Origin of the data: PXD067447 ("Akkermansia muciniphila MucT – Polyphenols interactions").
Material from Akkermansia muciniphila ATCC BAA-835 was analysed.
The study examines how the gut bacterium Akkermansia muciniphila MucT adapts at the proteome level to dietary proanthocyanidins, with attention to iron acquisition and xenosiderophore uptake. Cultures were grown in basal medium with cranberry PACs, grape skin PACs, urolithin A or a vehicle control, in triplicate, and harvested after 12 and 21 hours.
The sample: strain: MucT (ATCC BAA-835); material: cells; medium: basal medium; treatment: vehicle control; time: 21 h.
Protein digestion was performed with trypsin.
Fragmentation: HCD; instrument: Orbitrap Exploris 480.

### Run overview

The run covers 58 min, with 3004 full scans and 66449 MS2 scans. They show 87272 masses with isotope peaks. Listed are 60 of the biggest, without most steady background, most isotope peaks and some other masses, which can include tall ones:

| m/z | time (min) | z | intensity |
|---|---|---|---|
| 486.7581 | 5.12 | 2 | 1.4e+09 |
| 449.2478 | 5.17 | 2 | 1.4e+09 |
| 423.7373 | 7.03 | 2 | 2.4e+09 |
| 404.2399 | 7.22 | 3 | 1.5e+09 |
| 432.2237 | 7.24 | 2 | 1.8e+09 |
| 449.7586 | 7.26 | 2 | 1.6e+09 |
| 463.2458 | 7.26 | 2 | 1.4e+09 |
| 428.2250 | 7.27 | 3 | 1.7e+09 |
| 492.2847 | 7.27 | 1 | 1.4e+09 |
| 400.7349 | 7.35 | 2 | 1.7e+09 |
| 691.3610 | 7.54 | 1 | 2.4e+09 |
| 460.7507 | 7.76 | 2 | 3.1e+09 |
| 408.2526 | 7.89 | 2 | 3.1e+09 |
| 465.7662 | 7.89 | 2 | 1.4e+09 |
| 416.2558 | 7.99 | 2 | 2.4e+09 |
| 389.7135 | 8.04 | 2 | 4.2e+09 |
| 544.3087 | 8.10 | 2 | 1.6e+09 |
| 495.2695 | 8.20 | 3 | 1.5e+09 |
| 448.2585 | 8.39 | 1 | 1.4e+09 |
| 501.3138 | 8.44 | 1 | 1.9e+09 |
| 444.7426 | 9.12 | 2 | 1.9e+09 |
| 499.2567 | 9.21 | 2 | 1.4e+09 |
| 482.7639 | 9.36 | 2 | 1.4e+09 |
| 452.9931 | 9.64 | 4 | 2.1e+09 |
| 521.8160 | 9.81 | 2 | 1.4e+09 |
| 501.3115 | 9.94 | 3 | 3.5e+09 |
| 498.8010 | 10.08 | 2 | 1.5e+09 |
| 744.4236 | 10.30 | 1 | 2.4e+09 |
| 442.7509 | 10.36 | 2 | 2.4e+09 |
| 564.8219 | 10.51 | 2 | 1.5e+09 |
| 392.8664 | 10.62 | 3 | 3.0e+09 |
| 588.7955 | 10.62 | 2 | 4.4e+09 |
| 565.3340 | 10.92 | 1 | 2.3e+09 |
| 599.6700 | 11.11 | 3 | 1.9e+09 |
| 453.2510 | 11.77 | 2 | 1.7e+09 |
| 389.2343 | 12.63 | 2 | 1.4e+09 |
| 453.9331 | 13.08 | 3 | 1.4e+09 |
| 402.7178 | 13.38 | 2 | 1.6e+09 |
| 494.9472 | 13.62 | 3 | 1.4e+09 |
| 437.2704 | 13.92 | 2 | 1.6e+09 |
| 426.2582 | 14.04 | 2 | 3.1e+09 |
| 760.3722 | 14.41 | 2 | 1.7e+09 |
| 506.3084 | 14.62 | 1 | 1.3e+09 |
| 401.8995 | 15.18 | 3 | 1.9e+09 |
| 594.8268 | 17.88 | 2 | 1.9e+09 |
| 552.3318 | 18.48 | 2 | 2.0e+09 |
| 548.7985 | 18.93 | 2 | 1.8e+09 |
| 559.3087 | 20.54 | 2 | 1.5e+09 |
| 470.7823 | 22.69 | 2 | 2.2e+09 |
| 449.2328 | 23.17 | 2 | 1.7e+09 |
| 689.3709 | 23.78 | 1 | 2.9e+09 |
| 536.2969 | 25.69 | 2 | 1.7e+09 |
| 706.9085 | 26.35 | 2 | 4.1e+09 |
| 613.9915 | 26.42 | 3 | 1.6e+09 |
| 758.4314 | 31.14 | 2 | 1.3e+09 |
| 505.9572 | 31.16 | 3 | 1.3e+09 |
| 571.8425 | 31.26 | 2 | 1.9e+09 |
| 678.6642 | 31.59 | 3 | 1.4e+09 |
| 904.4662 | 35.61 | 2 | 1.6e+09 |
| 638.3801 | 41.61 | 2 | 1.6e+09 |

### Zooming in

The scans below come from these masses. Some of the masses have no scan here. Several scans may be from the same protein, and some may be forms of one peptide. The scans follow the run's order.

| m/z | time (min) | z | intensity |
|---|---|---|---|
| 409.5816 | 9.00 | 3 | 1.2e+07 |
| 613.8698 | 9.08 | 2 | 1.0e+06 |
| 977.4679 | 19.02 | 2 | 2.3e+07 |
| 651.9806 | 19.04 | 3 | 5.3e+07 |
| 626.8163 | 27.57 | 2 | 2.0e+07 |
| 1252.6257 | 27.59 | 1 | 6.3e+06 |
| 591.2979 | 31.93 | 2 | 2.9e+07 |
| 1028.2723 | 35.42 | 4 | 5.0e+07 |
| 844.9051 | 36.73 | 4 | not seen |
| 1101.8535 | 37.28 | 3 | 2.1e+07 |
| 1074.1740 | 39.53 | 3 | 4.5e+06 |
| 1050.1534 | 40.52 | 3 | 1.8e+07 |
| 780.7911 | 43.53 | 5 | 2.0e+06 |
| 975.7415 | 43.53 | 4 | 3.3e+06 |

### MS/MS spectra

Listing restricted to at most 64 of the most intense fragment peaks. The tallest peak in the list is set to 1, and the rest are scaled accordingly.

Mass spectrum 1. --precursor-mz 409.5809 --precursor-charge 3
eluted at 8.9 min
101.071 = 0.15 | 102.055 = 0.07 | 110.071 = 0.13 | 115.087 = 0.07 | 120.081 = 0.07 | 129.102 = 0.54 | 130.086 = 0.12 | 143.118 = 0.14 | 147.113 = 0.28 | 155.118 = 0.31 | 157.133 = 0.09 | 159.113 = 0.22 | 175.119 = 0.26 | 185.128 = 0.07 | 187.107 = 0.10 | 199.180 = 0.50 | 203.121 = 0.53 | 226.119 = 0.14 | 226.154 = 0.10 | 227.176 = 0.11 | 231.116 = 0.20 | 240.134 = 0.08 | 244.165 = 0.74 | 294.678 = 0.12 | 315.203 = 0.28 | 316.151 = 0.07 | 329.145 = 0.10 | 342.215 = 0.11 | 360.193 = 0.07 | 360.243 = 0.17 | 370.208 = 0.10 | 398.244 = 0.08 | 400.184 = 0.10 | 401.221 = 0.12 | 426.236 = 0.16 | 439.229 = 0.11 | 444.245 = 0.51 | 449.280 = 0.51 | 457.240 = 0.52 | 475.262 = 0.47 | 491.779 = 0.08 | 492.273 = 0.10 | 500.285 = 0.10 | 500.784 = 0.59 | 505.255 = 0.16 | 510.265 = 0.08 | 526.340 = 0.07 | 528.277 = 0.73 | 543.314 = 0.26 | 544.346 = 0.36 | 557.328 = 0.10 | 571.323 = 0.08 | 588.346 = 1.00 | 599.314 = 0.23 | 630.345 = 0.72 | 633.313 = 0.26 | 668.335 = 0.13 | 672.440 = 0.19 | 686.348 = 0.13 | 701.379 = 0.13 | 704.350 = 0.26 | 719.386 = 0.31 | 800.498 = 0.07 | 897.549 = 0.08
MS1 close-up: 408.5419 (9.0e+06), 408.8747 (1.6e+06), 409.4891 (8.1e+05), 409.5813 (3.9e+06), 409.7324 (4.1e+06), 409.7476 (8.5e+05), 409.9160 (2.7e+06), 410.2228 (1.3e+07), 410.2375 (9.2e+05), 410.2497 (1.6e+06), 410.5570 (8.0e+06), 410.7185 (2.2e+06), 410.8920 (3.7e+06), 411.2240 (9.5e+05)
Call: LICPQKPATKK
Est. probability: 99%
From: beta-N-acetylhexosaminidase (Amuc_1032, B2UQX3)
Annotated peaks:
101.071 = 0.15 "Imm-Q" | 102.055 = 0.07 "unassigned" | 110.071 = 0.13 "unassigned" | 115.087 = 0.07 "unassigned" | 120.081 = 0.07 "unassigned" | 129.102 = 0.54 "y1-H2O" | 130.086 = 0.12 "y1-NH3" | 143.118 = 0.14 "unassigned" | 147.113 = 0.28 "y1" | 155.118 = 0.31 "unassigned" | 157.133 = 0.09 "unassigned" | 159.113 = 0.22 "unassigned" | 175.119 = 0.26 "unassigned" | 185.128 = 0.07 "unassigned" | 187.107 = 0.10 "unassigned" | 199.180 = 0.50 "a2" | 203.121 = 0.53 "unassigned" | 226.119 = 0.14 "unassigned" | 226.154 = 0.10 "unassigned" | 227.176 = 0.11 "b2" | 231.116 = 0.20 "unassigned" | 240.134 = 0.08 "unassigned" | 244.165 = 0.74 "unassigned" | 294.678 = 0.12 "unassigned" | 315.203 = 0.28 "unassigned" | 316.151 = 0.07 "unassigned" | 329.145 = 0.10 "unassigned" | 342.215 = 0.11 "unassigned" | 360.193 = 0.07 "unassigned" | 360.243 = 0.17 "unassigned" | 370.208 = 0.10 "unassigned" | 398.244 = 0.08 "unassigned" | 400.184 = 0.10 "unassigned" | 401.221 = 0.12 "unassigned" | 426.236 = 0.16 "unassigned" | 439.229 = 0.11 "unassigned" | 444.245 = 0.51 "unassigned" | 449.280 = 0.51 "y8²⁺" | 457.240 = 0.52 "unassigned" | 475.262 = 0.47 "unassigned" | 491.779 = 0.08 "y9-H2O²⁺" | 492.273 = 0.10 "y9-NH3²⁺" | 500.285 = 0.10 "unassigned" | 500.784 = 0.59 "y9²⁺" | 505.255 = 0.16 "unassigned" | 510.265 = 0.08 "unassigned" | 526.340 = 0.07 "y5-H2O" | 528.277 = 0.73 "unassigned" | 543.314 = 0.26 "unassigned" | 544.346 = 0.36 "y5" | 557.328 = 0.10 "y10²⁺" | 571.323 = 0.08 "unassigned" | 588.346 = 1.00 "unassigned" | 599.314 = 0.23 "unassigned" | 630.345 = 0.72 "unassigned" | 633.313 = 0.26 "unassigned" | 668.335 = 0.13 "unassigned" | 672.440 = 0.19 "y6" | 686.348 = 0.13 "unassigned" | 701.379 = 0.13 "unassigned" | 704.350 = 0.26 "unassigned" | 719.386 = 0.31 "unassigned" | 800.498 = 0.07 "y7" | 897.549 = 0.08 "y8"

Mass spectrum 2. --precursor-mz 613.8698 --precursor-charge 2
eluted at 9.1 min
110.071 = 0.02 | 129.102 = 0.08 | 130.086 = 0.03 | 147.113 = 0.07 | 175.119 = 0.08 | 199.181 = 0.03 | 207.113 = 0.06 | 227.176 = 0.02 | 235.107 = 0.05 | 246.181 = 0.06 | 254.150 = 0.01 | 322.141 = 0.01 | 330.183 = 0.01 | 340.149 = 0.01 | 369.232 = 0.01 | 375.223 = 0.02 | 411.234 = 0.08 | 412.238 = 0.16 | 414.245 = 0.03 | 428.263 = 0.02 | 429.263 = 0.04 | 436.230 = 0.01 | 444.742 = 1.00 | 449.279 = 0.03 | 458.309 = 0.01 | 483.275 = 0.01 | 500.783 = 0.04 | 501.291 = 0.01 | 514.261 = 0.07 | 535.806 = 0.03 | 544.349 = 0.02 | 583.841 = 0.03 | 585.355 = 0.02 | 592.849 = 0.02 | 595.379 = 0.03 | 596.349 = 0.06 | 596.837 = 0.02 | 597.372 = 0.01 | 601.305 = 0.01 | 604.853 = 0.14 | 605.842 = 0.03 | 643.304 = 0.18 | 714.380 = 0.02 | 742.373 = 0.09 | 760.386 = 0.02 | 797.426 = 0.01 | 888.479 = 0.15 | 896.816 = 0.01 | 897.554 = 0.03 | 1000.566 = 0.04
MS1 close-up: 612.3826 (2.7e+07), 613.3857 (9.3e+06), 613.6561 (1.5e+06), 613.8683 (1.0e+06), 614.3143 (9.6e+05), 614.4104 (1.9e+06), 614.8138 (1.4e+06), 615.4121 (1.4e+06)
The same neutral mass as scan 1, at another charge and at about the same time. Shared peaks include that scan's b2, y1, y5, y8, y8²⁺ and y9²⁺.
Call: LICPQKPATKK
Est. probability: 90%
From: beta-N-acetylhexosaminidase (Amuc_1032, B2UQX3)
Annotated peaks:
110.071 = 0.02 "unassigned" | 129.102 = 0.08 "y1-H2O" | 130.086 = 0.03 "y1-NH3" | 147.113 = 0.07 "y1" | 175.119 = 0.08 "unassigned" | 199.181 = 0.03 "a2" | 207.113 = 0.06 "unassigned" | 227.176 = 0.02 "b2" | 235.107 = 0.05 "unassigned" | 246.181 = 0.06 "unassigned" | 254.150 = 0.01 "unassigned" | 322.141 = 0.01 "unassigned" | 330.183 = 0.01 "b3" | 340.149 = 0.01 "unassigned" | 369.232 = 0.01 "unassigned" | 375.223 = 0.02 "unassigned" | 411.234 = 0.08 "unassigned" | 412.238 = 0.16 "unassigned" | 414.245 = 0.03 "unassigned" | 428.263 = 0.02 "unassigned" | 429.263 = 0.04 "unassigned" | 436.230 = 0.01 "unassigned" | 444.742 = 1.00 "unassigned" | 449.279 = 0.03 "y8²⁺" | 458.309 = 0.01 "unassigned" | 483.275 = 0.01 "unassigned" | 500.783 = 0.04 "y9²⁺" | 501.291 = 0.01 "unassigned" | 514.261 = 0.07 "unassigned" | 535.806 = 0.03 "unassigned" | 544.349 = 0.02 "y5" | 583.841 = 0.03 "unassigned" | 585.355 = 0.02 "unassigned" | 592.849 = 0.02 "unassigned" | 595.379 = 0.03 "unassigned" | 596.349 = 0.06 "unassigned" | 596.837 = 0.02 "unassigned" | 597.372 = 0.01 "unassigned" | 601.305 = 0.01 "unassigned" | 604.853 = 0.14 "prec-H2O²⁺" | 605.842 = 0.03 "unassigned" | 643.304 = 0.18 "unassigned" | 714.380 = 0.02 "unassigned" | 742.373 = 0.09 "unassigned" | 760.386 = 0.02 "unassigned" | 797.426 = 0.01 "unassigned" | 888.479 = 0.15 "unassigned" | 896.816 = 0.01 "unassigned" | 897.554 = 0.03 "y8" | 1000.566 = 0.04 "y9"

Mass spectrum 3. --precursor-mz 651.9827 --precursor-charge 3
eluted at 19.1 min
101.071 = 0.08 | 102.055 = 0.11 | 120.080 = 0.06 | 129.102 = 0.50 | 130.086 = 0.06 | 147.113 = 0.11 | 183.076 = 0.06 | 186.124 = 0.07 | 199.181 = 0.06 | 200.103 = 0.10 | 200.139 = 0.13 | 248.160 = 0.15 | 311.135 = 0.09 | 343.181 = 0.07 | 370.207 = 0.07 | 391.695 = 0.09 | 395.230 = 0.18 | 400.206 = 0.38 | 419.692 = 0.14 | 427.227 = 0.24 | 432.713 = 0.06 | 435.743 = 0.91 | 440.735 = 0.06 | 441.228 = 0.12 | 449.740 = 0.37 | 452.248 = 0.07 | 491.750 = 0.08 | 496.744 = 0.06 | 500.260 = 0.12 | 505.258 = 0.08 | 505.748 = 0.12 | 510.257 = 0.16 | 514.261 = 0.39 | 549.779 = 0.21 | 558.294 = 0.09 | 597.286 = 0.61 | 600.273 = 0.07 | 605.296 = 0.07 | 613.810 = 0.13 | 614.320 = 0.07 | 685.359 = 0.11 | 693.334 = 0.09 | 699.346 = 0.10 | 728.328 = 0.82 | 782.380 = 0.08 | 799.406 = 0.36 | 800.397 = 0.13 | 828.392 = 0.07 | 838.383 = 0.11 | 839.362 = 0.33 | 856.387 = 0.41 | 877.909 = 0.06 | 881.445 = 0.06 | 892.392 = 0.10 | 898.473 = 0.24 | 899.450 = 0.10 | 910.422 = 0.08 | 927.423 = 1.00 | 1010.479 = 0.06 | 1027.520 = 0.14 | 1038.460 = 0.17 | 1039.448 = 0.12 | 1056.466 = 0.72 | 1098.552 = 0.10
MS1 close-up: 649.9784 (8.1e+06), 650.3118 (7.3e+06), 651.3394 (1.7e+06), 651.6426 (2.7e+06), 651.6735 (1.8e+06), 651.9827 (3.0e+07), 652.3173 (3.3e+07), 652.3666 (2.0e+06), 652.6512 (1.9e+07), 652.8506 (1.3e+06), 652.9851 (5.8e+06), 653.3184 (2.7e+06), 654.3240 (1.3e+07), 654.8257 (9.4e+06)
Call: AKKGQGDNVEAQMSDFTK
Est. probability: 99%
From: beta-N-acetylhexosaminidase (Amuc_1032, B2UQX3)
Annotated peaks:
101.071 = 0.08 "Imm-Q" | 102.055 = 0.11 "Imm-E" | 120.080 = 0.06 "Imm-F" | 129.102 = 0.50 "y1-H2O" | 130.086 = 0.06 "y1-NH3" | 147.113 = 0.11 "y1" | 183.076 = 0.06 "unassigned" | 186.124 = 0.07 "internal KG" | 199.181 = 0.06 "unassigned" | 200.103 = 0.10 "internal AQ" | 200.139 = 0.13 "b2" | 248.160 = 0.15 "y2" | 311.135 = 0.09 "unassigned" | 343.181 = 0.07 "b7²⁺" | 370.207 = 0.07 "unassigned" | 391.695 = 0.09 "b8-NH3²⁺" | 395.230 = 0.18 "y3" | 400.206 = 0.38 "b8²⁺" | 419.692 = 0.14 "y7-H2O²⁺" | 427.227 = 0.24 "unassigned" | 432.713 = 0.06 "unassigned" | 435.743 = 0.91 "unassigned" | 440.735 = 0.06 "b9-H2O²⁺" | 441.228 = 0.12 "b9-NH3²⁺" | 449.740 = 0.37 "b9²⁺" | 452.248 = 0.07 "unassigned" | 491.750 = 0.08 "unassigned" | 496.744 = 0.06 "unassigned" | 500.260 = 0.12 "unassigned" | 505.258 = 0.08 "b10-H2O²⁺" | 505.748 = 0.12 "b10-NH3²⁺" | 510.257 = 0.16 "y4" | 514.261 = 0.39 "b10²⁺" | 549.779 = 0.21 "b11²⁺" | 558.294 = 0.09 "unassigned" | 597.286 = 0.61 "y5" | 600.273 = 0.07 "unassigned" | 605.296 = 0.07 "b12-NH3²⁺" | 613.810 = 0.13 "b12²⁺" | 614.320 = 0.07 "unassigned" | 685.359 = 0.11 "b7" | 693.334 = 0.09 "unassigned" | 699.346 = 0.10 "unassigned" | 728.328 = 0.82 "y6" | 782.380 = 0.08 "b8-NH3" | 799.406 = 0.36 "b8" | 800.397 = 0.13 "unassigned" | 828.392 = 0.07 "unassigned" | 838.383 = 0.11 "y7-H2O" | 839.362 = 0.33 "y7-NH3" | 856.387 = 0.41 "y7" | 877.909 = 0.06 "y16²⁺" | 881.445 = 0.06 "b9-NH3" | 892.392 = 0.10 "unassigned" | 898.473 = 0.24 "b9" | 899.450 = 0.10 "unassigned" | 910.422 = 0.08 "unassigned" | 927.423 = 1.00 "y8" | 1010.479 = 0.06 "b10-NH3" | 1027.520 = 0.14 "b10" | 1038.460 = 0.17 "y9-H2O" | 1039.448 = 0.12 "y9-NH3" | 1056.466 = 0.72 "y9" | 1098.552 = 0.10 "b11"

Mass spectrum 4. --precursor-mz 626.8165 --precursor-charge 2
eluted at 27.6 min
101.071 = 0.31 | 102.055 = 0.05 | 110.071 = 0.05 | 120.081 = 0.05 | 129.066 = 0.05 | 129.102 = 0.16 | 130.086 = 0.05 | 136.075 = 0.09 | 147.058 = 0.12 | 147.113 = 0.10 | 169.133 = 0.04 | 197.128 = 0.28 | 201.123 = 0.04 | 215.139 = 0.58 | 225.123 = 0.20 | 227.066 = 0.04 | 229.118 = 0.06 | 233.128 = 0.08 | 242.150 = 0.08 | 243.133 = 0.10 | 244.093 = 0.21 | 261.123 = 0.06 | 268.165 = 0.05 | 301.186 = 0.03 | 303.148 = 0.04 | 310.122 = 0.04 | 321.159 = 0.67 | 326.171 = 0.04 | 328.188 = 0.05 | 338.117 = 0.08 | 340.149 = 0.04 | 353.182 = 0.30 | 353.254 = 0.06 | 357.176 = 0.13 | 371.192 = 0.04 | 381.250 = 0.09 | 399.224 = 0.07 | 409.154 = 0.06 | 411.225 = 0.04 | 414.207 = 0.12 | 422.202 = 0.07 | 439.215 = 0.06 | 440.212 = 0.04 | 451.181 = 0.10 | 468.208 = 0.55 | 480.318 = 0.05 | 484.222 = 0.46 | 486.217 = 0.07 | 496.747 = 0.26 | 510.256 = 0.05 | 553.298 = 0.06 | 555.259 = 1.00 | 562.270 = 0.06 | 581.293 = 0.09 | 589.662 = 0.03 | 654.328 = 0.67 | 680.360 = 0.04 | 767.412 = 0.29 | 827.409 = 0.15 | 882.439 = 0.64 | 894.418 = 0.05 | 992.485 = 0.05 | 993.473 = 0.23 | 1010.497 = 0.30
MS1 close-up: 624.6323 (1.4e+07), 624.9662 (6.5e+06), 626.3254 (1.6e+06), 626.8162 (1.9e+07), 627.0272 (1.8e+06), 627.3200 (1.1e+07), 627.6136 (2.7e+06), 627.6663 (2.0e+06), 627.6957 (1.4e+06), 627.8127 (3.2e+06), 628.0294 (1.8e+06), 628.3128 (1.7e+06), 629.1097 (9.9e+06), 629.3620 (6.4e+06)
Call: ELQDLVAYC[Propionamide]K
Est. probability: 90%
From: beta-N-acetylhexosaminidase (Amuc_1032, B2UQX3)
Annotated peaks:
101.071 = 0.31 "Imm-Q" | 102.055 = 0.05 "a1" | 110.071 = 0.05 "unassigned" | 120.081 = 0.05 "unassigned" | 129.066 = 0.05 "unassigned" | 129.102 = 0.16 "y1-H2O" | 130.086 = 0.05 "y1-NH3" | 136.075 = 0.09 "Imm-Y" | 147.058 = 0.12 "unassigned" | 147.113 = 0.10 "y1" | 169.133 = 0.04 "unassigned" | 197.128 = 0.28 "unassigned" | 201.123 = 0.04 "internal DL-CO" | 215.139 = 0.58 "a2" | 225.123 = 0.20 "b2-H2O" | 227.066 = 0.04 "unassigned" | 229.118 = 0.06 "internal DL" | 233.128 = 0.08 "unassigned" | 242.150 = 0.08 "internal LQ" | 243.133 = 0.10 "b2" | 244.093 = 0.21 "internal QD" | 261.123 = 0.06 "unassigned" | 268.165 = 0.05 "unassigned" | 301.186 = 0.03 "unassigned" | 303.148 = 0.04 "y2-H2O" | 310.122 = 0.04 "internal YC[Propionamide]-CO" | 321.159 = 0.67 "y2" | 326.171 = 0.04 "unassigned" | 328.188 = 0.05 "internal DLV" | 338.117 = 0.08 "internal YC[Propionamide]" | 340.149 = 0.04 "unassigned" | 353.182 = 0.30 "b3-H2O" | 353.254 = 0.06 "unassigned" | 357.176 = 0.13 "internal LQD" | 371.192 = 0.04 "b3" | 381.250 = 0.09 "unassigned" | 399.224 = 0.07 "internal DLVA" | 409.154 = 0.06 "internal AYC[Propionamide]" | 411.225 = 0.04 "unassigned" | 414.207 = 0.12 "unassigned" | 422.202 = 0.07 "unassigned" | 439.215 = 0.06 "unassigned" | 440.212 = 0.04 "unassigned" | 451.181 = 0.10 "unassigned" | 468.208 = 0.55 "b4-H2O" | 480.318 = 0.05 "unassigned" | 484.222 = 0.46 "y3" | 486.217 = 0.07 "b4" | 496.747 = 0.26 "y8-H2O²⁺" | 510.256 = 0.05 "unassigned" | 553.298 = 0.06 "unassigned" | 555.259 = 1.00 "y4" | 562.270 = 0.06 "unassigned" | 581.293 = 0.09 "b5-H2O" | 589.662 = 0.03 "unassigned" | 654.328 = 0.67 "y5" | 680.360 = 0.04 "b6-H2O" | 767.412 = 0.29 "y6" | 827.409 = 0.15 "unassigned" | 882.439 = 0.64 "y7" | 894.418 = 0.05 "unassigned" | 992.485 = 0.05 "y8-H2O" | 993.473 = 0.23 "y8-NH3" | 1010.497 = 0.30 "y8"

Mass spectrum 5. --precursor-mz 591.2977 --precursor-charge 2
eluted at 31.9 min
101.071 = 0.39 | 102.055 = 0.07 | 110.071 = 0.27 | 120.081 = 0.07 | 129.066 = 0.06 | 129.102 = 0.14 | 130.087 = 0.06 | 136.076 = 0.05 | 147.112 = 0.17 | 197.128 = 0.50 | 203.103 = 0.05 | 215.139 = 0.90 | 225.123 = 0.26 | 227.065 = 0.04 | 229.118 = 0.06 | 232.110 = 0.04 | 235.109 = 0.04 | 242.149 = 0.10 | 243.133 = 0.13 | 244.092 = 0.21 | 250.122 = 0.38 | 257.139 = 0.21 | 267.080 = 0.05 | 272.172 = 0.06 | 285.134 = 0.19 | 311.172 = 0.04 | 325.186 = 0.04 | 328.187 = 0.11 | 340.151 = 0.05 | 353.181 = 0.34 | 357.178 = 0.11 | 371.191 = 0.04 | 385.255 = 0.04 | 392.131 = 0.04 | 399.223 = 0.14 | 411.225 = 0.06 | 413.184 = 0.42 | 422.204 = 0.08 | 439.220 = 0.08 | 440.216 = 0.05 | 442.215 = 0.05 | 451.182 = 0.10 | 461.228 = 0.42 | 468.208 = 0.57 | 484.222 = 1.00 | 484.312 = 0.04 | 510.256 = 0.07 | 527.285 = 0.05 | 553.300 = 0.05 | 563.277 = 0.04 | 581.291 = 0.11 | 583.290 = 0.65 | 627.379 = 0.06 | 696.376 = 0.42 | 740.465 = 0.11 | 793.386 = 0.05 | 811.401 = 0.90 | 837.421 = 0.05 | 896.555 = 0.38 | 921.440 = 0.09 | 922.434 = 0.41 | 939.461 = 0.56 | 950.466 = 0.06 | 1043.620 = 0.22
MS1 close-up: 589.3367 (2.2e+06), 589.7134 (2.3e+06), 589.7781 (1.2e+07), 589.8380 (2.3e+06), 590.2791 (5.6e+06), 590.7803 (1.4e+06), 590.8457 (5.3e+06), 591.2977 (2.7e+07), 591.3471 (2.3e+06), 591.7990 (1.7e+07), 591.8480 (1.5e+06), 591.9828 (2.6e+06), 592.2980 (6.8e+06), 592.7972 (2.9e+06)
Against scan 4, the neutral mass is about 71.04 Da lighter. The peaks in common include scan 4's b2, b3 and y1. Shifted by that mass: scan 4's y2 to 250.122, y3 to 413.184, y4 to 484.222, y5 to 583.290, y6 to 696.376.
Call: ELQDLVAYCK
Est. probability: 99%
From: beta-N-acetylhexosaminidase (Amuc_1032, B2UQX3)
Annotated peaks:
101.071 = 0.39 "Imm-Q" | 102.055 = 0.07 "a1" | 110.071 = 0.27 "unassigned" | 120.081 = 0.07 "unassigned" | 129.066 = 0.06 "unassigned" | 129.102 = 0.14 "y1-H2O" | 130.087 = 0.06 "y1-NH3" | 136.076 = 0.05 "Imm-Y" | 147.112 = 0.17 "y1" | 197.128 = 0.50 "unassigned" | 203.103 = 0.05 "unassigned" | 215.139 = 0.90 "a2" | 225.123 = 0.26 "b2-H2O" | 227.065 = 0.04 "unassigned" | 229.118 = 0.06 "internal DL" | 232.110 = 0.04 "y2-H2O" | 235.109 = 0.04 "internal AY" | 242.149 = 0.10 "internal LQ" | 243.133 = 0.13 "b2" | 244.092 = 0.21 "internal QD" | 250.122 = 0.38 "y2" | 257.139 = 0.21 "unassigned" | 267.080 = 0.05 "internal YC" | 272.172 = 0.06 "unassigned" | 285.134 = 0.19 "unassigned" | 311.172 = 0.04 "unassigned" | 325.186 = 0.04 "unassigned" | 328.187 = 0.11 "internal DLV" | 340.151 = 0.05 "unassigned" | 353.181 = 0.34 "b3-H2O" | 357.178 = 0.11 "internal LQD" | 371.191 = 0.04 "b3" | 385.255 = 0.04 "unassigned" | 392.131 = 0.04 "unassigned" | 399.223 = 0.14 "internal DLVA" | 411.225 = 0.06 "unassigned" | 413.184 = 0.42 "y3" | 422.204 = 0.08 "unassigned" | 439.220 = 0.08 "unassigned" | 440.216 = 0.05 "unassigned" | 442.215 = 0.05 "unassigned" | 451.182 = 0.10 "unassigned" | 461.228 = 0.42 "y8-H2O²⁺" | 468.208 = 0.57 "b4-H2O" | 484.222 = 1.00 "y4" | 484.312 = 0.04 "unassigned" | 510.256 = 0.07 "unassigned" | 527.285 = 0.05 "unassigned" | 553.300 = 0.05 "unassigned" | 563.277 = 0.04 "unassigned" | 581.291 = 0.11 "b5-H2O" | 583.290 = 0.65 "y5" | 627.379 = 0.06 "unassigned" | 696.376 = 0.42 "y6" | 740.465 = 0.11 "unassigned" | 793.386 = 0.05 "y7-H2O" | 811.401 = 0.90 "y7" | 837.421 = 0.05 "unassigned" | 896.555 = 0.38 "unassigned" | 921.440 = 0.09 "y8-H2O" | 922.434 = 0.41 "y8-NH3" | 939.461 = 0.56 "y8" | 950.466 = 0.06 "unassigned" | 1043.620 = 0.22 "unassigned"
Likely interfering peptide: HFGVLLEIPR [z=2] - y2 = 272.172, b2 = 285.134, y3 = 385.255, y5 = 627.379, y6 = 740.465, y8 = 896.555, y9 = 1043.620

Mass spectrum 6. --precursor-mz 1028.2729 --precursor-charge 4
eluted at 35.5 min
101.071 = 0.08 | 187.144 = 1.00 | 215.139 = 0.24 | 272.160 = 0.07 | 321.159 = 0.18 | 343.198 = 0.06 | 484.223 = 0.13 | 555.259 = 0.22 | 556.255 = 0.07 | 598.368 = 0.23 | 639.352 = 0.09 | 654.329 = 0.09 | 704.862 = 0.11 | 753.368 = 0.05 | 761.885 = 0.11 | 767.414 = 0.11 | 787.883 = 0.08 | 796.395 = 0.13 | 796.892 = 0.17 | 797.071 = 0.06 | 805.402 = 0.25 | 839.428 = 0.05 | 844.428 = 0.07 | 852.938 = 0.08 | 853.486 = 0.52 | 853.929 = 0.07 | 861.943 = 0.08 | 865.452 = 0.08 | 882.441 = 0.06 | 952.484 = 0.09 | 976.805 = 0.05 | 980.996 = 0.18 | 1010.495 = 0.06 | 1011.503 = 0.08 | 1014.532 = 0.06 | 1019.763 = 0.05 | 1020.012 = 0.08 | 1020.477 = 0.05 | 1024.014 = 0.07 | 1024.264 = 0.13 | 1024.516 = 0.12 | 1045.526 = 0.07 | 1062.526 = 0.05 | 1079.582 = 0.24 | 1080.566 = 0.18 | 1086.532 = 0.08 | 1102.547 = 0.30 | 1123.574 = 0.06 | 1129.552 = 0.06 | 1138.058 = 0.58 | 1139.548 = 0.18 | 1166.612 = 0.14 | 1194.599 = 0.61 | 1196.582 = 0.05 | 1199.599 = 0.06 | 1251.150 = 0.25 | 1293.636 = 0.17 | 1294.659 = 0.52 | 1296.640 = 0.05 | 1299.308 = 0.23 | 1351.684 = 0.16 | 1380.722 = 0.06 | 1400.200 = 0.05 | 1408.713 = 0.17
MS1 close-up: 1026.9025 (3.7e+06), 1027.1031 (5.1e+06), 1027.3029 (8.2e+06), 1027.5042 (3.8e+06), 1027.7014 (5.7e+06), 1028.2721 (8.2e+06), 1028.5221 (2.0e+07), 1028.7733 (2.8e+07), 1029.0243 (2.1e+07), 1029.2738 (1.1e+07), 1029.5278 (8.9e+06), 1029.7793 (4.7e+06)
Relative to scan 4, the neutral mass is about 2857.44 Da heavier. Recurring here: scan 4's y2, y3, y4, y5, y6, y7 and y8.
Call: TIGAVRPSAPESQNNSLLANEGMYTKKELQDLVAYC[Propionamide]K
Est. probability: 75%
From: beta-N-acetylhexosaminidase (Amuc_1032, B2UQX3), if the peptide is right
Annotated peaks:
101.071 = 0.08 "Imm-Q" | 187.144 = 1.00 "a2" | 215.139 = 0.24 "b2" | 272.160 = 0.07 "b3" | 321.159 = 0.18 "y2" | 343.198 = 0.06 "b4" | 484.223 = 0.13 "y3" | 555.259 = 0.22 "y4" | 556.255 = 0.07 "unassigned" | 598.368 = 0.23 "b6" | 639.352 = 0.09 "unassigned" | 654.329 = 0.09 "y5" | 704.862 = 0.11 "b14²⁺" | 753.368 = 0.05 "b15-NH3²⁺" | 761.885 = 0.11 "b15²⁺" | 767.414 = 0.11 "y6" | 787.883 = 0.08 "unassigned" | 796.395 = 0.13 "b16-H2O²⁺" | 796.892 = 0.17 "b16-NH3²⁺" | 797.071 = 0.06 "unassigned" | 805.402 = 0.25 "b16²⁺" | 839.428 = 0.05 "unassigned" | 844.428 = 0.07 "unassigned" | 852.938 = 0.08 "b17-H2O²⁺" | 853.486 = 0.52 "b9" | 853.929 = 0.07 "unassigned" | 861.943 = 0.08 "b17²⁺" | 865.452 = 0.08 "unassigned" | 882.441 = 0.06 "y7" | 952.484 = 0.09 "y15²⁺" | 976.805 = 0.05 "unassigned" | 980.996 = 0.18 "y16²⁺" | 1010.495 = 0.06 "y8" | 1011.503 = 0.08 "unassigned" | 1014.532 = 0.06 "unassigned" | 1019.763 = 0.05 "unassigned" | 1020.012 = 0.08 "unassigned" | 1020.477 = 0.05 "unassigned" | 1024.014 = 0.07 "prec-NH3⁴⁺" | 1024.264 = 0.13 "prec-NH3⁴⁺+i" | 1024.516 = 0.12 "prec-NH3⁴⁺+2i" | 1045.526 = 0.07 "y17²⁺" | 1062.526 = 0.05 "unassigned" | 1079.582 = 0.24 "b11" | 1080.566 = 0.18 "unassigned" | 1086.532 = 0.08 "y28³⁺" | 1102.547 = 0.30 "y18²⁺" | 1123.574 = 0.06 "y9" | 1129.552 = 0.06 "y19-NH3²⁺" | 1138.058 = 0.58 "y19²⁺" | 1139.548 = 0.18 "unassigned" | 1166.612 = 0.14 "b12" | 1194.599 = 0.61 "y20²⁺" | 1196.582 = 0.05 "unassigned" | 1199.599 = 0.06 "unassigned" | 1251.150 = 0.25 "y21²⁺" | 1293.636 = 0.17 "unassigned" | 1294.659 = 0.52 "b13" | 1296.640 = 0.05 "unassigned" | 1299.308 = 0.23 "y35³⁺" | 1351.684 = 0.16 "y23²⁺" | 1380.722 = 0.06 "y11" | 1400.200 = 0.05 "y24-NH3²⁺" | 1408.713 = 0.17 "b14"

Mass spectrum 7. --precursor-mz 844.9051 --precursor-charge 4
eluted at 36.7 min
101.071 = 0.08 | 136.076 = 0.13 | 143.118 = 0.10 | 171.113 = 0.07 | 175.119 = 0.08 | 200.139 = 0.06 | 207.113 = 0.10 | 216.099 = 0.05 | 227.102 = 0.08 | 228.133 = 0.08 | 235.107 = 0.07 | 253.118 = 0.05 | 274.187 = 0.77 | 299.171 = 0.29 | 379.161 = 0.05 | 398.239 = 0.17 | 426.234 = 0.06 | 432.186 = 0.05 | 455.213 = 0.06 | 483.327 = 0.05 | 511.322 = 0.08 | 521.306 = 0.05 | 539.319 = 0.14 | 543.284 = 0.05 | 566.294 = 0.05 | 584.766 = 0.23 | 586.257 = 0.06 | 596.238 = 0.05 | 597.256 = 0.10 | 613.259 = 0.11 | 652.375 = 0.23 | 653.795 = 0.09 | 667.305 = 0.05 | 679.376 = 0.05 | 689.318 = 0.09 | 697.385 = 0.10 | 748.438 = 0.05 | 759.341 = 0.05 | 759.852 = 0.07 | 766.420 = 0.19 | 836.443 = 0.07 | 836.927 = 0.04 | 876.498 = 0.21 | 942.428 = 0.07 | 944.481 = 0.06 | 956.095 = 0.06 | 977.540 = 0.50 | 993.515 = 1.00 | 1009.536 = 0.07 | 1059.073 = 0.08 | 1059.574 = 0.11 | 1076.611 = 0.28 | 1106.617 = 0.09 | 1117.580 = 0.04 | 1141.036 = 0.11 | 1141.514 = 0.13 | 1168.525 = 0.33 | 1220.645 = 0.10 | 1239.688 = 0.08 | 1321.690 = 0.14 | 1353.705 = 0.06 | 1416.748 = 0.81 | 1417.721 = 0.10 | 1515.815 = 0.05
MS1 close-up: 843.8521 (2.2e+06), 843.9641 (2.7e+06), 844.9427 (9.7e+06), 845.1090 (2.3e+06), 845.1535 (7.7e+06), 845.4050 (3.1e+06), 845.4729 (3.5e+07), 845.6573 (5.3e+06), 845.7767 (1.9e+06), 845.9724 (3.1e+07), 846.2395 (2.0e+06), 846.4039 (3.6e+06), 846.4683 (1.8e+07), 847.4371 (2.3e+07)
Call: GIQVLPEVEMPGHNMALAASYPEFCC[Propionamide]NTKR
Est. probability: 35%
From: beta-N-acetylhexosaminidase (Amuc_1032, B2UQX3), if the peptide is right
Annotated peaks:
101.071 = 0.08 "Imm-Q" | 136.076 = 0.13 "Imm-Y" | 143.118 = 0.10 "a2" | 171.113 = 0.07 "b2" | 175.119 = 0.08 "y1" | 200.139 = 0.06 "unassigned" | 207.113 = 0.10 "unassigned" | 216.099 = 0.05 "unassigned" | 227.102 = 0.08 "unassigned" | 228.133 = 0.08 "unassigned" | 235.107 = 0.07 "unassigned" | 253.118 = 0.05 "unassigned" | 274.187 = 0.77 "unassigned" | 299.171 = 0.29 "b3" | 379.161 = 0.05 "unassigned" | 398.239 = 0.17 "b4" | 426.234 = 0.06 "unassigned" | 432.186 = 0.05 "unassigned" | 455.213 = 0.06 "unassigned" | 483.327 = 0.05 "a5" | 511.322 = 0.08 "b5" | 521.306 = 0.05 "unassigned" | 539.319 = 0.14 "unassigned" | 543.284 = 0.05 "unassigned" | 566.294 = 0.05 "unassigned" | 584.766 = 0.23 "y9²⁺" | 586.257 = 0.06 "unassigned" | 596.238 = 0.05 "unassigned" | 597.256 = 0.10 "unassigned" | 613.259 = 0.11 "unassigned" | 652.375 = 0.23 "unassigned" | 653.795 = 0.09 "unassigned" | 667.305 = 0.05 "unassigned" | 679.376 = 0.05 "unassigned" | 689.318 = 0.09 "unassigned" | 697.385 = 0.10 "unassigned" | 748.438 = 0.05 "unassigned" | 759.341 = 0.05 "unassigned" | 759.852 = 0.07 "unassigned" | 766.420 = 0.19 "unassigned" | 836.443 = 0.07 "unassigned" | 836.927 = 0.04 "unassigned" | 876.498 = 0.21 "unassigned" | 942.428 = 0.07 "y7" | 944.481 = 0.06 "b18²⁺" | 956.095 = 0.06 "y25³⁺" | 977.540 = 0.50 "unassigned" | 993.515 = 1.00 "unassigned" | 1009.536 = 0.07 "unassigned" | 1059.073 = 0.08 "unassigned" | 1059.574 = 0.11 "unassigned" | 1076.611 = 0.28 "unassigned" | 1106.617 = 0.09 "unassigned" | 1117.580 = 0.04 "unassigned" | 1141.036 = 0.11 "unassigned" | 1141.514 = 0.13 "unassigned" | 1168.525 = 0.33 "y9" | 1220.645 = 0.10 "unassigned" | 1239.688 = 0.08 "unassigned" | 1321.690 = 0.14 "unassigned" | 1353.705 = 0.06 "unassigned" | 1416.748 = 0.81 "unassigned" | 1417.721 = 0.10 "unassigned" | 1515.815 = 0.05 "unassigned"

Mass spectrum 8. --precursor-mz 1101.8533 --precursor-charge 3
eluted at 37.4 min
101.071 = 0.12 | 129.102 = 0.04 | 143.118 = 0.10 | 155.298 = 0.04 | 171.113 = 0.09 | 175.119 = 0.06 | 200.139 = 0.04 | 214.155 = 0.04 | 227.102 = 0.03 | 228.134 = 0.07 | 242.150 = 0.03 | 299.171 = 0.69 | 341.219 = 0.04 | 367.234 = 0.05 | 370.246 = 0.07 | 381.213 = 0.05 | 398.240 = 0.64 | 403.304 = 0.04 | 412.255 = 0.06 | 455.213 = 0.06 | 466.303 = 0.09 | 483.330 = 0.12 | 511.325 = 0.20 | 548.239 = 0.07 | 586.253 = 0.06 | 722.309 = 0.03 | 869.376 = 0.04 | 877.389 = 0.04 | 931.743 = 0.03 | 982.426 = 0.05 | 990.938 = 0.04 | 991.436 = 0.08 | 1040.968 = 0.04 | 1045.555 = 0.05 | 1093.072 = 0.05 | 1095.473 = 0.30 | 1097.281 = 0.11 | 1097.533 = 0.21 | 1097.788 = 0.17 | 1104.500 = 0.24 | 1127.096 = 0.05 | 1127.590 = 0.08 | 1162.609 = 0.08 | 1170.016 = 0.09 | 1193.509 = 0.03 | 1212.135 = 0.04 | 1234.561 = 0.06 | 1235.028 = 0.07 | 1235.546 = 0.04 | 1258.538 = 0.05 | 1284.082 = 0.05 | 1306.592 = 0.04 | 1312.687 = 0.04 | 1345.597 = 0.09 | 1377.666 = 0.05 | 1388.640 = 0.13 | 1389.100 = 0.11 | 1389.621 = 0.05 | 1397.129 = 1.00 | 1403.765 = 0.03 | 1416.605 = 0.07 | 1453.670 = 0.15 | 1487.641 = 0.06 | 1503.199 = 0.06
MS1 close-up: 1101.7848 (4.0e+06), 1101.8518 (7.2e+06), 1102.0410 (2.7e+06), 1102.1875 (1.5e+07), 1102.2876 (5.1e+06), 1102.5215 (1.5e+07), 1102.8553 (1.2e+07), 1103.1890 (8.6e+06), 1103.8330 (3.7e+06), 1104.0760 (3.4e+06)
Call: GIQVLPEVEMPGHNMALAASYP[Oxidation]E[Dehydrated]FCCNTKR
Est. probability: 40%
From: beta-N-acetylhexosaminidase (Amuc_1032, B2UQX3), if the peptide is right
Annotated peaks:
101.071 = 0.12 "Imm-Q" | 129.102 = 0.04 "unassigned" | 143.118 = 0.10 "a2" | 155.298 = 0.04 "unassigned" | 171.113 = 0.09 "b2" | 175.119 = 0.06 "y1" | 200.139 = 0.04 "internal QV-CO" | 214.155 = 0.04 "internal IQ-CO" | 227.102 = 0.03 "internal PE" | 228.134 = 0.07 "internal QV" | 242.150 = 0.03 "internal IQ" | 299.171 = 0.69 "b3" | 341.219 = 0.04 "internal IQV" | 367.234 = 0.05 "unassigned" | 370.246 = 0.07 "a4" | 381.213 = 0.05 "b4-NH3" | 398.240 = 0.64 "b4" | 403.304 = 0.04 "unassigned" | 412.255 = 0.06 "unassigned" | 455.213 = 0.06 "internal PEVE" | 466.303 = 0.09 "unassigned" | 483.330 = 0.12 "a5" | 511.325 = 0.20 "b5" | 548.239 = 0.07 "y9²⁺" | 586.253 = 0.06 "internal PEVEM" | 722.309 = 0.03 "unassigned" | 869.376 = 0.04 "unassigned" | 877.389 = 0.04 "unassigned" | 931.743 = 0.03 "unassigned" | 982.426 = 0.05 "y8" | 990.938 = 0.04 "unassigned" | 991.436 = 0.08 "unassigned" | 1040.968 = 0.04 "unassigned" | 1045.555 = 0.05 "unassigned" | 1093.072 = 0.05 "unassigned" | 1095.473 = 0.30 "y9" | 1097.281 = 0.11 "unassigned" | 1097.533 = 0.21 "unassigned" | 1097.788 = 0.17 "unassigned" | 1104.500 = 0.24 "y20²⁺" | 1127.096 = 0.05 "unassigned" | 1127.590 = 0.08 "unassigned" | 1162.609 = 0.08 "unassigned" | 1170.016 = 0.09 "y21²⁺" | 1193.509 = 0.03 "unassigned" | 1212.135 = 0.04 "unassigned" | 1234.561 = 0.06 "unassigned" | 1235.028 = 0.07 "unassigned" | 1235.546 = 0.04 "unassigned" | 1258.538 = 0.05 "y10" | 1284.082 = 0.05 "y23²⁺" | 1306.592 = 0.04 "unassigned" | 1312.687 = 0.04 "unassigned" | 1345.597 = 0.09 "unassigned" | 1377.666 = 0.05 "unassigned" | 1388.640 = 0.13 "unassigned" | 1389.100 = 0.11 "unassigned" | 1389.621 = 0.05 "unassigned" | 1397.129 = 1.00 "y25²⁺" | 1403.765 = 0.03 "unassigned" | 1416.605 = 0.07 "y12" | 1453.670 = 0.15 "y26²⁺" | 1487.641 = 0.06 "y13" | 1503.199 = 0.06 "y27²⁺"

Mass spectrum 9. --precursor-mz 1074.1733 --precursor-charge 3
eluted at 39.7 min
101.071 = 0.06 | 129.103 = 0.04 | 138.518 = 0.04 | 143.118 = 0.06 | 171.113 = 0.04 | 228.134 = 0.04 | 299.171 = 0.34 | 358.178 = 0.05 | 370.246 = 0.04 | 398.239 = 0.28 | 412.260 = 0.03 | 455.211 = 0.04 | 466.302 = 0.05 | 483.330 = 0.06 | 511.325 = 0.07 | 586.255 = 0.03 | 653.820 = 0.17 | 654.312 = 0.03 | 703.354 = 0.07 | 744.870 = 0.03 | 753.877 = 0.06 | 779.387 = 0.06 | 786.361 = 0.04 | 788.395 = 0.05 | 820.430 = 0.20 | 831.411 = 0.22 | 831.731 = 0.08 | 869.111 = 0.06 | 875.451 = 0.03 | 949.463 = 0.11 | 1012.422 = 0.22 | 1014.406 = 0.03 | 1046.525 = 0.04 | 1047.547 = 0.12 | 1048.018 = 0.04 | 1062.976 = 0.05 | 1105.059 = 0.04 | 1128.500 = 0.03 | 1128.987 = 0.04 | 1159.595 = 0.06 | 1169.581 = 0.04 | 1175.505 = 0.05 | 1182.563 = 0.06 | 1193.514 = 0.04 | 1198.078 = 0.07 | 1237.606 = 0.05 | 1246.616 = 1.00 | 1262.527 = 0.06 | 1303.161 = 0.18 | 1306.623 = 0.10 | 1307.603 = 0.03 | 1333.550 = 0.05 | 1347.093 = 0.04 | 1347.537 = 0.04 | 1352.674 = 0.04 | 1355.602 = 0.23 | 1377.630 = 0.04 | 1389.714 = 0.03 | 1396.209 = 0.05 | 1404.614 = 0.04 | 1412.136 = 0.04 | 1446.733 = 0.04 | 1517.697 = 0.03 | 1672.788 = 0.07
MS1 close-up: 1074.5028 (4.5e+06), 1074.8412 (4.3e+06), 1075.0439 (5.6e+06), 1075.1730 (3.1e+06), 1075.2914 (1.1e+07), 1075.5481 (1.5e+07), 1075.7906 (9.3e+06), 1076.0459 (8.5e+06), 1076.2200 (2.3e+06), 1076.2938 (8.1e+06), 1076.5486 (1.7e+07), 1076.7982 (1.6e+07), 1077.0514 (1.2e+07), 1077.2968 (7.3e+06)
Call: GIQVLPEVEMPGHNMALAASYPEFCC[Propionamide]NTK
Est. probability: 35%
From: beta-N-acetylhexosaminidase (Amuc_1032, B2UQX3), if the peptide is right
Annotated peaks:
101.071 = 0.06 "Imm-Q" | 129.103 = 0.04 "y1-H2O" | 138.518 = 0.04 "unassigned" | 143.118 = 0.06 "a2" | 171.113 = 0.04 "b2" | 228.134 = 0.04 "unassigned" | 299.171 = 0.34 "b3" | 358.178 = 0.05 "unassigned" | 370.246 = 0.04 "a4" | 398.239 = 0.28 "b4" | 412.260 = 0.03 "unassigned" | 455.211 = 0.04 "unassigned" | 466.302 = 0.05 "unassigned" | 483.330 = 0.06 "a5" | 511.325 = 0.07 "b5" | 586.255 = 0.03 "internal PEVEM" | 653.820 = 0.17 "unassigned" | 654.312 = 0.03 "unassigned" | 703.354 = 0.07 "unassigned" | 744.870 = 0.03 "unassigned" | 753.877 = 0.06 "unassigned" | 779.387 = 0.06 "unassigned" | 786.361 = 0.04 "y14-NH3²⁺" | 788.395 = 0.05 "unassigned" | 820.430 = 0.20 "unassigned" | 831.411 = 0.22 "unassigned" | 831.731 = 0.08 "unassigned" | 869.111 = 0.06 "unassigned" | 875.451 = 0.03 "unassigned" | 949.463 = 0.11 "unassigned" | 1012.422 = 0.22 "y8" | 1014.406 = 0.03 "unassigned" | 1046.525 = 0.04 "unassigned" | 1047.547 = 0.12 "unassigned" | 1048.018 = 0.04 "unassigned" | 1062.976 = 0.05 "y19²⁺" | 1105.059 = 0.04 "b21²⁺" | 1128.500 = 0.03 "y20²⁺" | 1128.987 = 0.04 "unassigned" | 1159.595 = 0.06 "unassigned" | 1169.581 = 0.04 "unassigned" | 1175.505 = 0.05 "y9" | 1182.563 = 0.06 "unassigned" | 1193.514 = 0.04 "unassigned" | 1198.078 = 0.07 "unassigned" | 1237.606 = 0.05 "unassigned" | 1246.616 = 1.00 "unassigned" | 1262.527 = 0.06 "y10" | 1303.161 = 0.18 "unassigned" | 1306.623 = 0.10 "unassigned" | 1307.603 = 0.03 "unassigned" | 1333.550 = 0.05 "y11" | 1347.093 = 0.04 "y24-NH3²⁺" | 1347.537 = 0.04 "unassigned" | 1352.674 = 0.04 "unassigned" | 1355.602 = 0.23 "y24²⁺" | 1377.630 = 0.04 "unassigned" | 1389.714 = 0.03 "unassigned" | 1396.209 = 0.05 "unassigned" | 1404.614 = 0.04 "y12" | 1412.136 = 0.04 "y25²⁺" | 1446.733 = 0.04 "unassigned" | 1517.697 = 0.03 "y13" | 1672.788 = 0.07 "unassigned"

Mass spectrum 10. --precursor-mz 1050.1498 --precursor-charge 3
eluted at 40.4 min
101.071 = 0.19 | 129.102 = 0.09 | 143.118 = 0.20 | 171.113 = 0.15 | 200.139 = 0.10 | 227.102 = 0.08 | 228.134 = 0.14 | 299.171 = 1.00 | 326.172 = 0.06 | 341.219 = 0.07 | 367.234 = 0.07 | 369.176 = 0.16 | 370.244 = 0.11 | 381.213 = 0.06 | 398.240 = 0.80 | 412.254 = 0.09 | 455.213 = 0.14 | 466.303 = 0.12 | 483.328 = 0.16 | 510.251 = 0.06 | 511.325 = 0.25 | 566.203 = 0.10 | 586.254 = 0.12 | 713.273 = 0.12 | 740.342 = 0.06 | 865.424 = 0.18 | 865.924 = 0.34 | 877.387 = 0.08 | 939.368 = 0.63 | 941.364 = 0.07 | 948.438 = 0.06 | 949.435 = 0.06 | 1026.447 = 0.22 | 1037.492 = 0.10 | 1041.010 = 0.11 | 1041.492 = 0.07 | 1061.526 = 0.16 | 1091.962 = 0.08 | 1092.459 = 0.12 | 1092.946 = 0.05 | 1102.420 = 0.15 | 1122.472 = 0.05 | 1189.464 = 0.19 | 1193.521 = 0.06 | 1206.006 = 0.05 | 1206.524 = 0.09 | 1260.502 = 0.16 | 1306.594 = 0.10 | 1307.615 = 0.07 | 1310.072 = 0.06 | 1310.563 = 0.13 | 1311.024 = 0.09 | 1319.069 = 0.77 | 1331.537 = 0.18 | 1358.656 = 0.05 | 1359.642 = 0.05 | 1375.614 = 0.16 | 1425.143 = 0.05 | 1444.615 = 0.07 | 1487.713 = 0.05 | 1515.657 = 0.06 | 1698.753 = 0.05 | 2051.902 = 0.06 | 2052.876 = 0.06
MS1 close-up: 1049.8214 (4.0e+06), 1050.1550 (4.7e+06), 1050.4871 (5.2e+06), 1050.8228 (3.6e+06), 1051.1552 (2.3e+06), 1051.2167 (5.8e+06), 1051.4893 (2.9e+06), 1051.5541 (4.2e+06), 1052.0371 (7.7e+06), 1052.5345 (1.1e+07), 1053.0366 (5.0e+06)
Call: no peptide assigned

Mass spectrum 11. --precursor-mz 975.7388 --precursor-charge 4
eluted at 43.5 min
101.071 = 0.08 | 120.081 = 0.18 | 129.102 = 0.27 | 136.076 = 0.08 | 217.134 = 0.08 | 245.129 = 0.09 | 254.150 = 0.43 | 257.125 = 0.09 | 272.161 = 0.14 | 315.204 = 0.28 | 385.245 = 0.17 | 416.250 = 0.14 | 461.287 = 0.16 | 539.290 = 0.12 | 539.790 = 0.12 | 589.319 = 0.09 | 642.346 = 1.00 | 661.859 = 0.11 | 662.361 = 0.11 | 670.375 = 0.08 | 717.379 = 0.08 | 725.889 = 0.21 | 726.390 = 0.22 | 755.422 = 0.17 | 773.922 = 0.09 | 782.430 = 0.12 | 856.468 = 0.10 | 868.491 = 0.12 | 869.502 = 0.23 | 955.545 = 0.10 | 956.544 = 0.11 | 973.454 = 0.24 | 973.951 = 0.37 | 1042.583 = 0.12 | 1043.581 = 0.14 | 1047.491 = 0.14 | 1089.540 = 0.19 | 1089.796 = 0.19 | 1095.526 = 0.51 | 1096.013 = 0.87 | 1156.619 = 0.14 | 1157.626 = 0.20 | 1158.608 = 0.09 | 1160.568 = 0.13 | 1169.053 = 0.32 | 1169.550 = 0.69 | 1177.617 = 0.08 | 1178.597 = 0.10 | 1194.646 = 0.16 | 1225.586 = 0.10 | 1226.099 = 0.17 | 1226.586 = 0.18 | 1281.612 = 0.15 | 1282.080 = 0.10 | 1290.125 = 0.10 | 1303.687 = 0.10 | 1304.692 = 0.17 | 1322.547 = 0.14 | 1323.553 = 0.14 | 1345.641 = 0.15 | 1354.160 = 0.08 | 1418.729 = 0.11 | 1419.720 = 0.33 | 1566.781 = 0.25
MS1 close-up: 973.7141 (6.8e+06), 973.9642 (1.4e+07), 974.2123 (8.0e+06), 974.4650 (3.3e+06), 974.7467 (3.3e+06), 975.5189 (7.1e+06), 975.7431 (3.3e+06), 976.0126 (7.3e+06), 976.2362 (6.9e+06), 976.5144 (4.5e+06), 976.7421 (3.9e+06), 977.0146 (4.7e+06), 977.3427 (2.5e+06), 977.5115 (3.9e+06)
Call: KFLKDTFNTVQQIFPFPYIHIGGDECPMGDWKK
Est. probability: 90%
From: beta-N-acetylhexosaminidase (Amuc_1032, B2UQX3)
Annotated peaks:
101.071 = 0.08 "Imm-Q" | 120.081 = 0.18 "Imm-F" | 129.102 = 0.27 "y1-H2O" | 136.076 = 0.08 "Imm-Y" | 217.134 = 0.08 "unassigned" | 245.129 = 0.09 "unassigned" | 254.150 = 0.43 "unassigned" | 257.125 = 0.09 "unassigned" | 272.161 = 0.14 "unassigned" | 315.204 = 0.28 "unassigned" | 385.245 = 0.17 "unassigned" | 416.250 = 0.14 "unassigned" | 461.287 = 0.16 "y3" | 539.290 = 0.12 "b9-H2O²⁺" | 539.790 = 0.12 "b9-NH3²⁺" | 589.319 = 0.09 "b10-NH3²⁺" | 642.346 = 1.00 "unassigned" | 661.859 = 0.11 "b11²⁺" | 662.361 = 0.11 "b11²⁺+i" | 670.375 = 0.08 "unassigned" | 717.379 = 0.08 "b12-NH3²⁺" | 725.889 = 0.21 "b12²⁺" | 726.390 = 0.22 "b12²⁺+i" | 755.422 = 0.17 "unassigned" | 773.922 = 0.09 "b13-NH3²⁺" | 782.430 = 0.12 "b13²⁺" | 856.468 = 0.10 "unassigned" | 868.491 = 0.12 "unassigned" | 869.502 = 0.23 "unassigned" | 955.545 = 0.10 "unassigned" | 956.544 = 0.11 "unassigned" | 973.454 = 0.24 "y17²⁺" | 973.951 = 0.37 "y17²⁺+i" | 1042.583 = 0.12 "unassigned" | 1043.581 = 0.14 "unassigned" | 1047.491 = 0.14 "unassigned" | 1089.540 = 0.19 "unassigned" | 1089.796 = 0.19 "unassigned" | 1095.526 = 0.51 "y19²⁺" | 1096.013 = 0.87 "unassigned" | 1156.619 = 0.14 "unassigned" | 1157.626 = 0.20 "unassigned" | 1158.608 = 0.09 "unassigned" | 1160.568 = 0.13 "unassigned" | 1169.053 = 0.32 "y20²⁺" | 1169.550 = 0.69 "y20²⁺+i" | 1177.617 = 0.08 "b10-NH3" | 1178.597 = 0.10 "unassigned" | 1194.646 = 0.16 "b10" | 1225.586 = 0.10 "y21²⁺" | 1226.099 = 0.17 "unassigned" | 1226.586 = 0.18 "unassigned" | 1281.612 = 0.15 "unassigned" | 1282.080 = 0.10 "unassigned" | 1290.125 = 0.10 "unassigned" | 1303.687 = 0.10 "unassigned" | 1304.692 = 0.17 "b11-H2O" | 1322.547 = 0.14 "y12" | 1323.553 = 0.14 "y12+i" | 1345.641 = 0.15 "unassigned" | 1354.160 = 0.08 "unassigned" | 1418.729 = 0.11 "unassigned" | 1419.720 = 0.33 "unassigned" | 1566.781 = 0.25 "unassigned"

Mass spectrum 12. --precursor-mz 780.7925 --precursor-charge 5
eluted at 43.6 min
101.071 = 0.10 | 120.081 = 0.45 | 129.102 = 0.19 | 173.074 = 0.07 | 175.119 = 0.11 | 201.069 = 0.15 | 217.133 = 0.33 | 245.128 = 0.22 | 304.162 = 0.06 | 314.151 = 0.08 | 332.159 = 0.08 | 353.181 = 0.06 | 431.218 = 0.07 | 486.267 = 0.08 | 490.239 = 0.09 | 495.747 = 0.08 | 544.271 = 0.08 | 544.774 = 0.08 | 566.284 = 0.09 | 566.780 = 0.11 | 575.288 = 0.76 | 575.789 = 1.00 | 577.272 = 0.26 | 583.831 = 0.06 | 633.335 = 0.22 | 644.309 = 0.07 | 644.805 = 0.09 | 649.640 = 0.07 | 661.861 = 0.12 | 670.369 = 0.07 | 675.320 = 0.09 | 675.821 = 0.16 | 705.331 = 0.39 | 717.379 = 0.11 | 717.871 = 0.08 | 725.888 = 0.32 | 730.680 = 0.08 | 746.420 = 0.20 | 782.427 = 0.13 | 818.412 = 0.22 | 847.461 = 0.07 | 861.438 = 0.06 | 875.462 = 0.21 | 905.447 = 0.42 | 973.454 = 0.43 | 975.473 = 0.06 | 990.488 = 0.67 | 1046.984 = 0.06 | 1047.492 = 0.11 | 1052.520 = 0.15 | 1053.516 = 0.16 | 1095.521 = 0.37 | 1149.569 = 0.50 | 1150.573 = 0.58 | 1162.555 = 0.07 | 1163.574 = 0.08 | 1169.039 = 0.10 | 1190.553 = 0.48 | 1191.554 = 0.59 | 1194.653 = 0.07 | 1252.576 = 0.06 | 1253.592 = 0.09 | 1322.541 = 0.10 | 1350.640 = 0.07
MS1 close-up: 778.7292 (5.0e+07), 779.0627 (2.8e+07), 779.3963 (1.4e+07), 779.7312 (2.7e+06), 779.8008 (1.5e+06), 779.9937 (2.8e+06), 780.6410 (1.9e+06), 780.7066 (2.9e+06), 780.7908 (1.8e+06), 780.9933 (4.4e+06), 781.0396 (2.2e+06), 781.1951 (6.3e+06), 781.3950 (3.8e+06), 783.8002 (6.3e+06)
The same neutral mass as scan 11, in a different charge state and at about the same time. The peaks in common include that scan's b10, b11²⁺, b12²⁺, b13²⁺, y12, y17²⁺, y19²⁺ and y20²⁺.
Call: KFLKDTFNTVQQIFPFPYIHIGGDECPMGDWKK
Est. probability: 90%
From: beta-N-acetylhexosaminidase (Amuc_1032, B2UQX3)
Annotated peaks:
101.071 = 0.10 "Imm-Q" | 120.081 = 0.45 "Imm-F" | 129.102 = 0.19 "y1-H2O" | 173.074 = 0.07 "unassigned" | 175.119 = 0.11 "unassigned" | 201.069 = 0.15 "unassigned" | 217.133 = 0.33 "unassigned" | 245.128 = 0.22 "unassigned" | 304.162 = 0.06 "unassigned" | 314.151 = 0.08 "unassigned" | 332.159 = 0.08 "unassigned" | 353.181 = 0.06 "unassigned" | 431.218 = 0.07 "y7²⁺" | 486.267 = 0.08 "unassigned" | 490.239 = 0.09 "unassigned" | 495.747 = 0.08 "unassigned" | 544.271 = 0.08 "unassigned" | 544.774 = 0.08 "unassigned" | 566.284 = 0.09 "unassigned" | 566.780 = 0.11 "unassigned" | 575.288 = 0.76 "unassigned" | 575.789 = 1.00 "unassigned" | 577.272 = 0.26 "unassigned" | 583.831 = 0.06 "unassigned" | 633.335 = 0.22 "y5" | 644.309 = 0.07 "unassigned" | 644.805 = 0.09 "unassigned" | 649.640 = 0.07 "unassigned" | 661.861 = 0.12 "b11²⁺" | 670.369 = 0.07 "unassigned" | 675.320 = 0.09 "unassigned" | 675.821 = 0.16 "unassigned" | 705.331 = 0.39 "unassigned" | 717.379 = 0.11 "b12-NH3²⁺" | 717.871 = 0.08 "unassigned" | 725.888 = 0.32 "b12²⁺" | 730.680 = 0.08 "y19³⁺" | 746.420 = 0.20 "unassigned" | 782.427 = 0.13 "b13²⁺" | 818.412 = 0.22 "unassigned" | 847.461 = 0.07 "b14-NH3²⁺" | 861.438 = 0.06 "y7" | 875.462 = 0.21 "unassigned" | 905.447 = 0.42 "unassigned" | 973.454 = 0.43 "y17²⁺" | 975.473 = 0.06 "unassigned" | 990.488 = 0.67 "unassigned" | 1046.984 = 0.06 "y18²⁺" | 1047.492 = 0.11 "y18²⁺+i" | 1052.520 = 0.15 "unassigned" | 1053.516 = 0.16 "unassigned" | 1095.521 = 0.37 "y19²⁺" | 1149.569 = 0.50 "unassigned" | 1150.573 = 0.58 "unassigned" | 1162.555 = 0.07 "unassigned" | 1163.574 = 0.08 "unassigned" | 1169.039 = 0.10 "y20²⁺" | 1190.553 = 0.48 "unassigned" | 1191.554 = 0.59 "unassigned" | 1194.653 = 0.07 "b10" | 1252.576 = 0.06 "unassigned" | 1253.592 = 0.09 "unassigned" | 1322.541 = 0.10 "y12" | 1350.640 = 0.07 "unassigned"
Likely interfering peptide: TRIDFIEDPCPFSIQSWER [z=3] - y1 = 175.119, y2 = 304.162, b4 = 486.267, y3 = 490.239, y4 = 577.272, y5 = 705.331, b6 = 746.420, y6 = 818.412, b7 = 875.462, y7 = 905.447, b8 = 990.488, y8 = 1052.520, y9 = 1149.569, b10 = 1190.553, y10 = 1252.576

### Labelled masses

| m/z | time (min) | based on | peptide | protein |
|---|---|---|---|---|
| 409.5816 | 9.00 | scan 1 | LICPQKPATKK | beta-N-acetylhexosaminidase (B2UQX3) |
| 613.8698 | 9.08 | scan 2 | LICPQKPATKK | beta-N-acetylhexosaminidase (B2UQX3) |
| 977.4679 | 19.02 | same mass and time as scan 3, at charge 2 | AKKGQGDNVEAQMSDFTK | beta-N-acetylhexosaminidase (B2UQX3) |
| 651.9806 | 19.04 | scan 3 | AKKGQGDNVEAQMSDFTK | beta-N-acetylhexosaminidase (B2UQX3) |
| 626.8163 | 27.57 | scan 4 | ELQDLVAYC[Propionamide]K | beta-N-acetylhexosaminidase (B2UQX3) |
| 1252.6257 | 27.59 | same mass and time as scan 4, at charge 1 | ELQDLVAYC[Propionamide]K | beta-N-acetylhexosaminidase (B2UQX3) |
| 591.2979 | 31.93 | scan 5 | ELQDLVAYCK | beta-N-acetylhexosaminidase (B2UQX3) |
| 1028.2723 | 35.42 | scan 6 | TIGAVRPSAPESQNNSLLANEGMYTKKELQDLVAYC[Propionamide]K (uncertain) | beta-N-acetylhexosaminidase (B2UQX3), if the peptide is right |
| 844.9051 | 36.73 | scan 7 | GIQVLPEVEMPGHNMALAASYPEFCC[Propionamide]NTKR (only a guess) | beta-N-acetylhexosaminidase (B2UQX3), if the peptide is right |
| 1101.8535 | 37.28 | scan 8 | GIQVLPEVEMPGHNMALAASYP[Oxidation]E[Dehydrated]FCCNTKR (only a guess) | beta-N-acetylhexosaminidase (B2UQX3), if the peptide is right |
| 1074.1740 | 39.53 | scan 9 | GIQVLPEVEMPGHNMALAASYPEFCC[Propionamide]NTK (only a guess) | beta-N-acetylhexosaminidase (B2UQX3), if the peptide is right |
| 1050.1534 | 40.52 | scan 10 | unknown | - |
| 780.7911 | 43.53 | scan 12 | KFLKDTFNTVQQIFPFPYIHIGGDECPMGDWKK | beta-N-acetylhexosaminidase (B2UQX3) |
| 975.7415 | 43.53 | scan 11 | KFLKDTFNTVQQIFPFPYIHIGGDECPMGDWKK | beta-N-acetylhexosaminidase (B2UQX3) |

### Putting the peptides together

- Scans 1, 2, 3, 4, 5, 11 and 12: 4 peptides of beta-N-acetylhexosaminidase (Amuc_1032, B2UQX3). These scans cover residues 191-200, 245-287 and 296-313 of its 518 residues. Scans 6, 7, 8 and 9 may belong here too.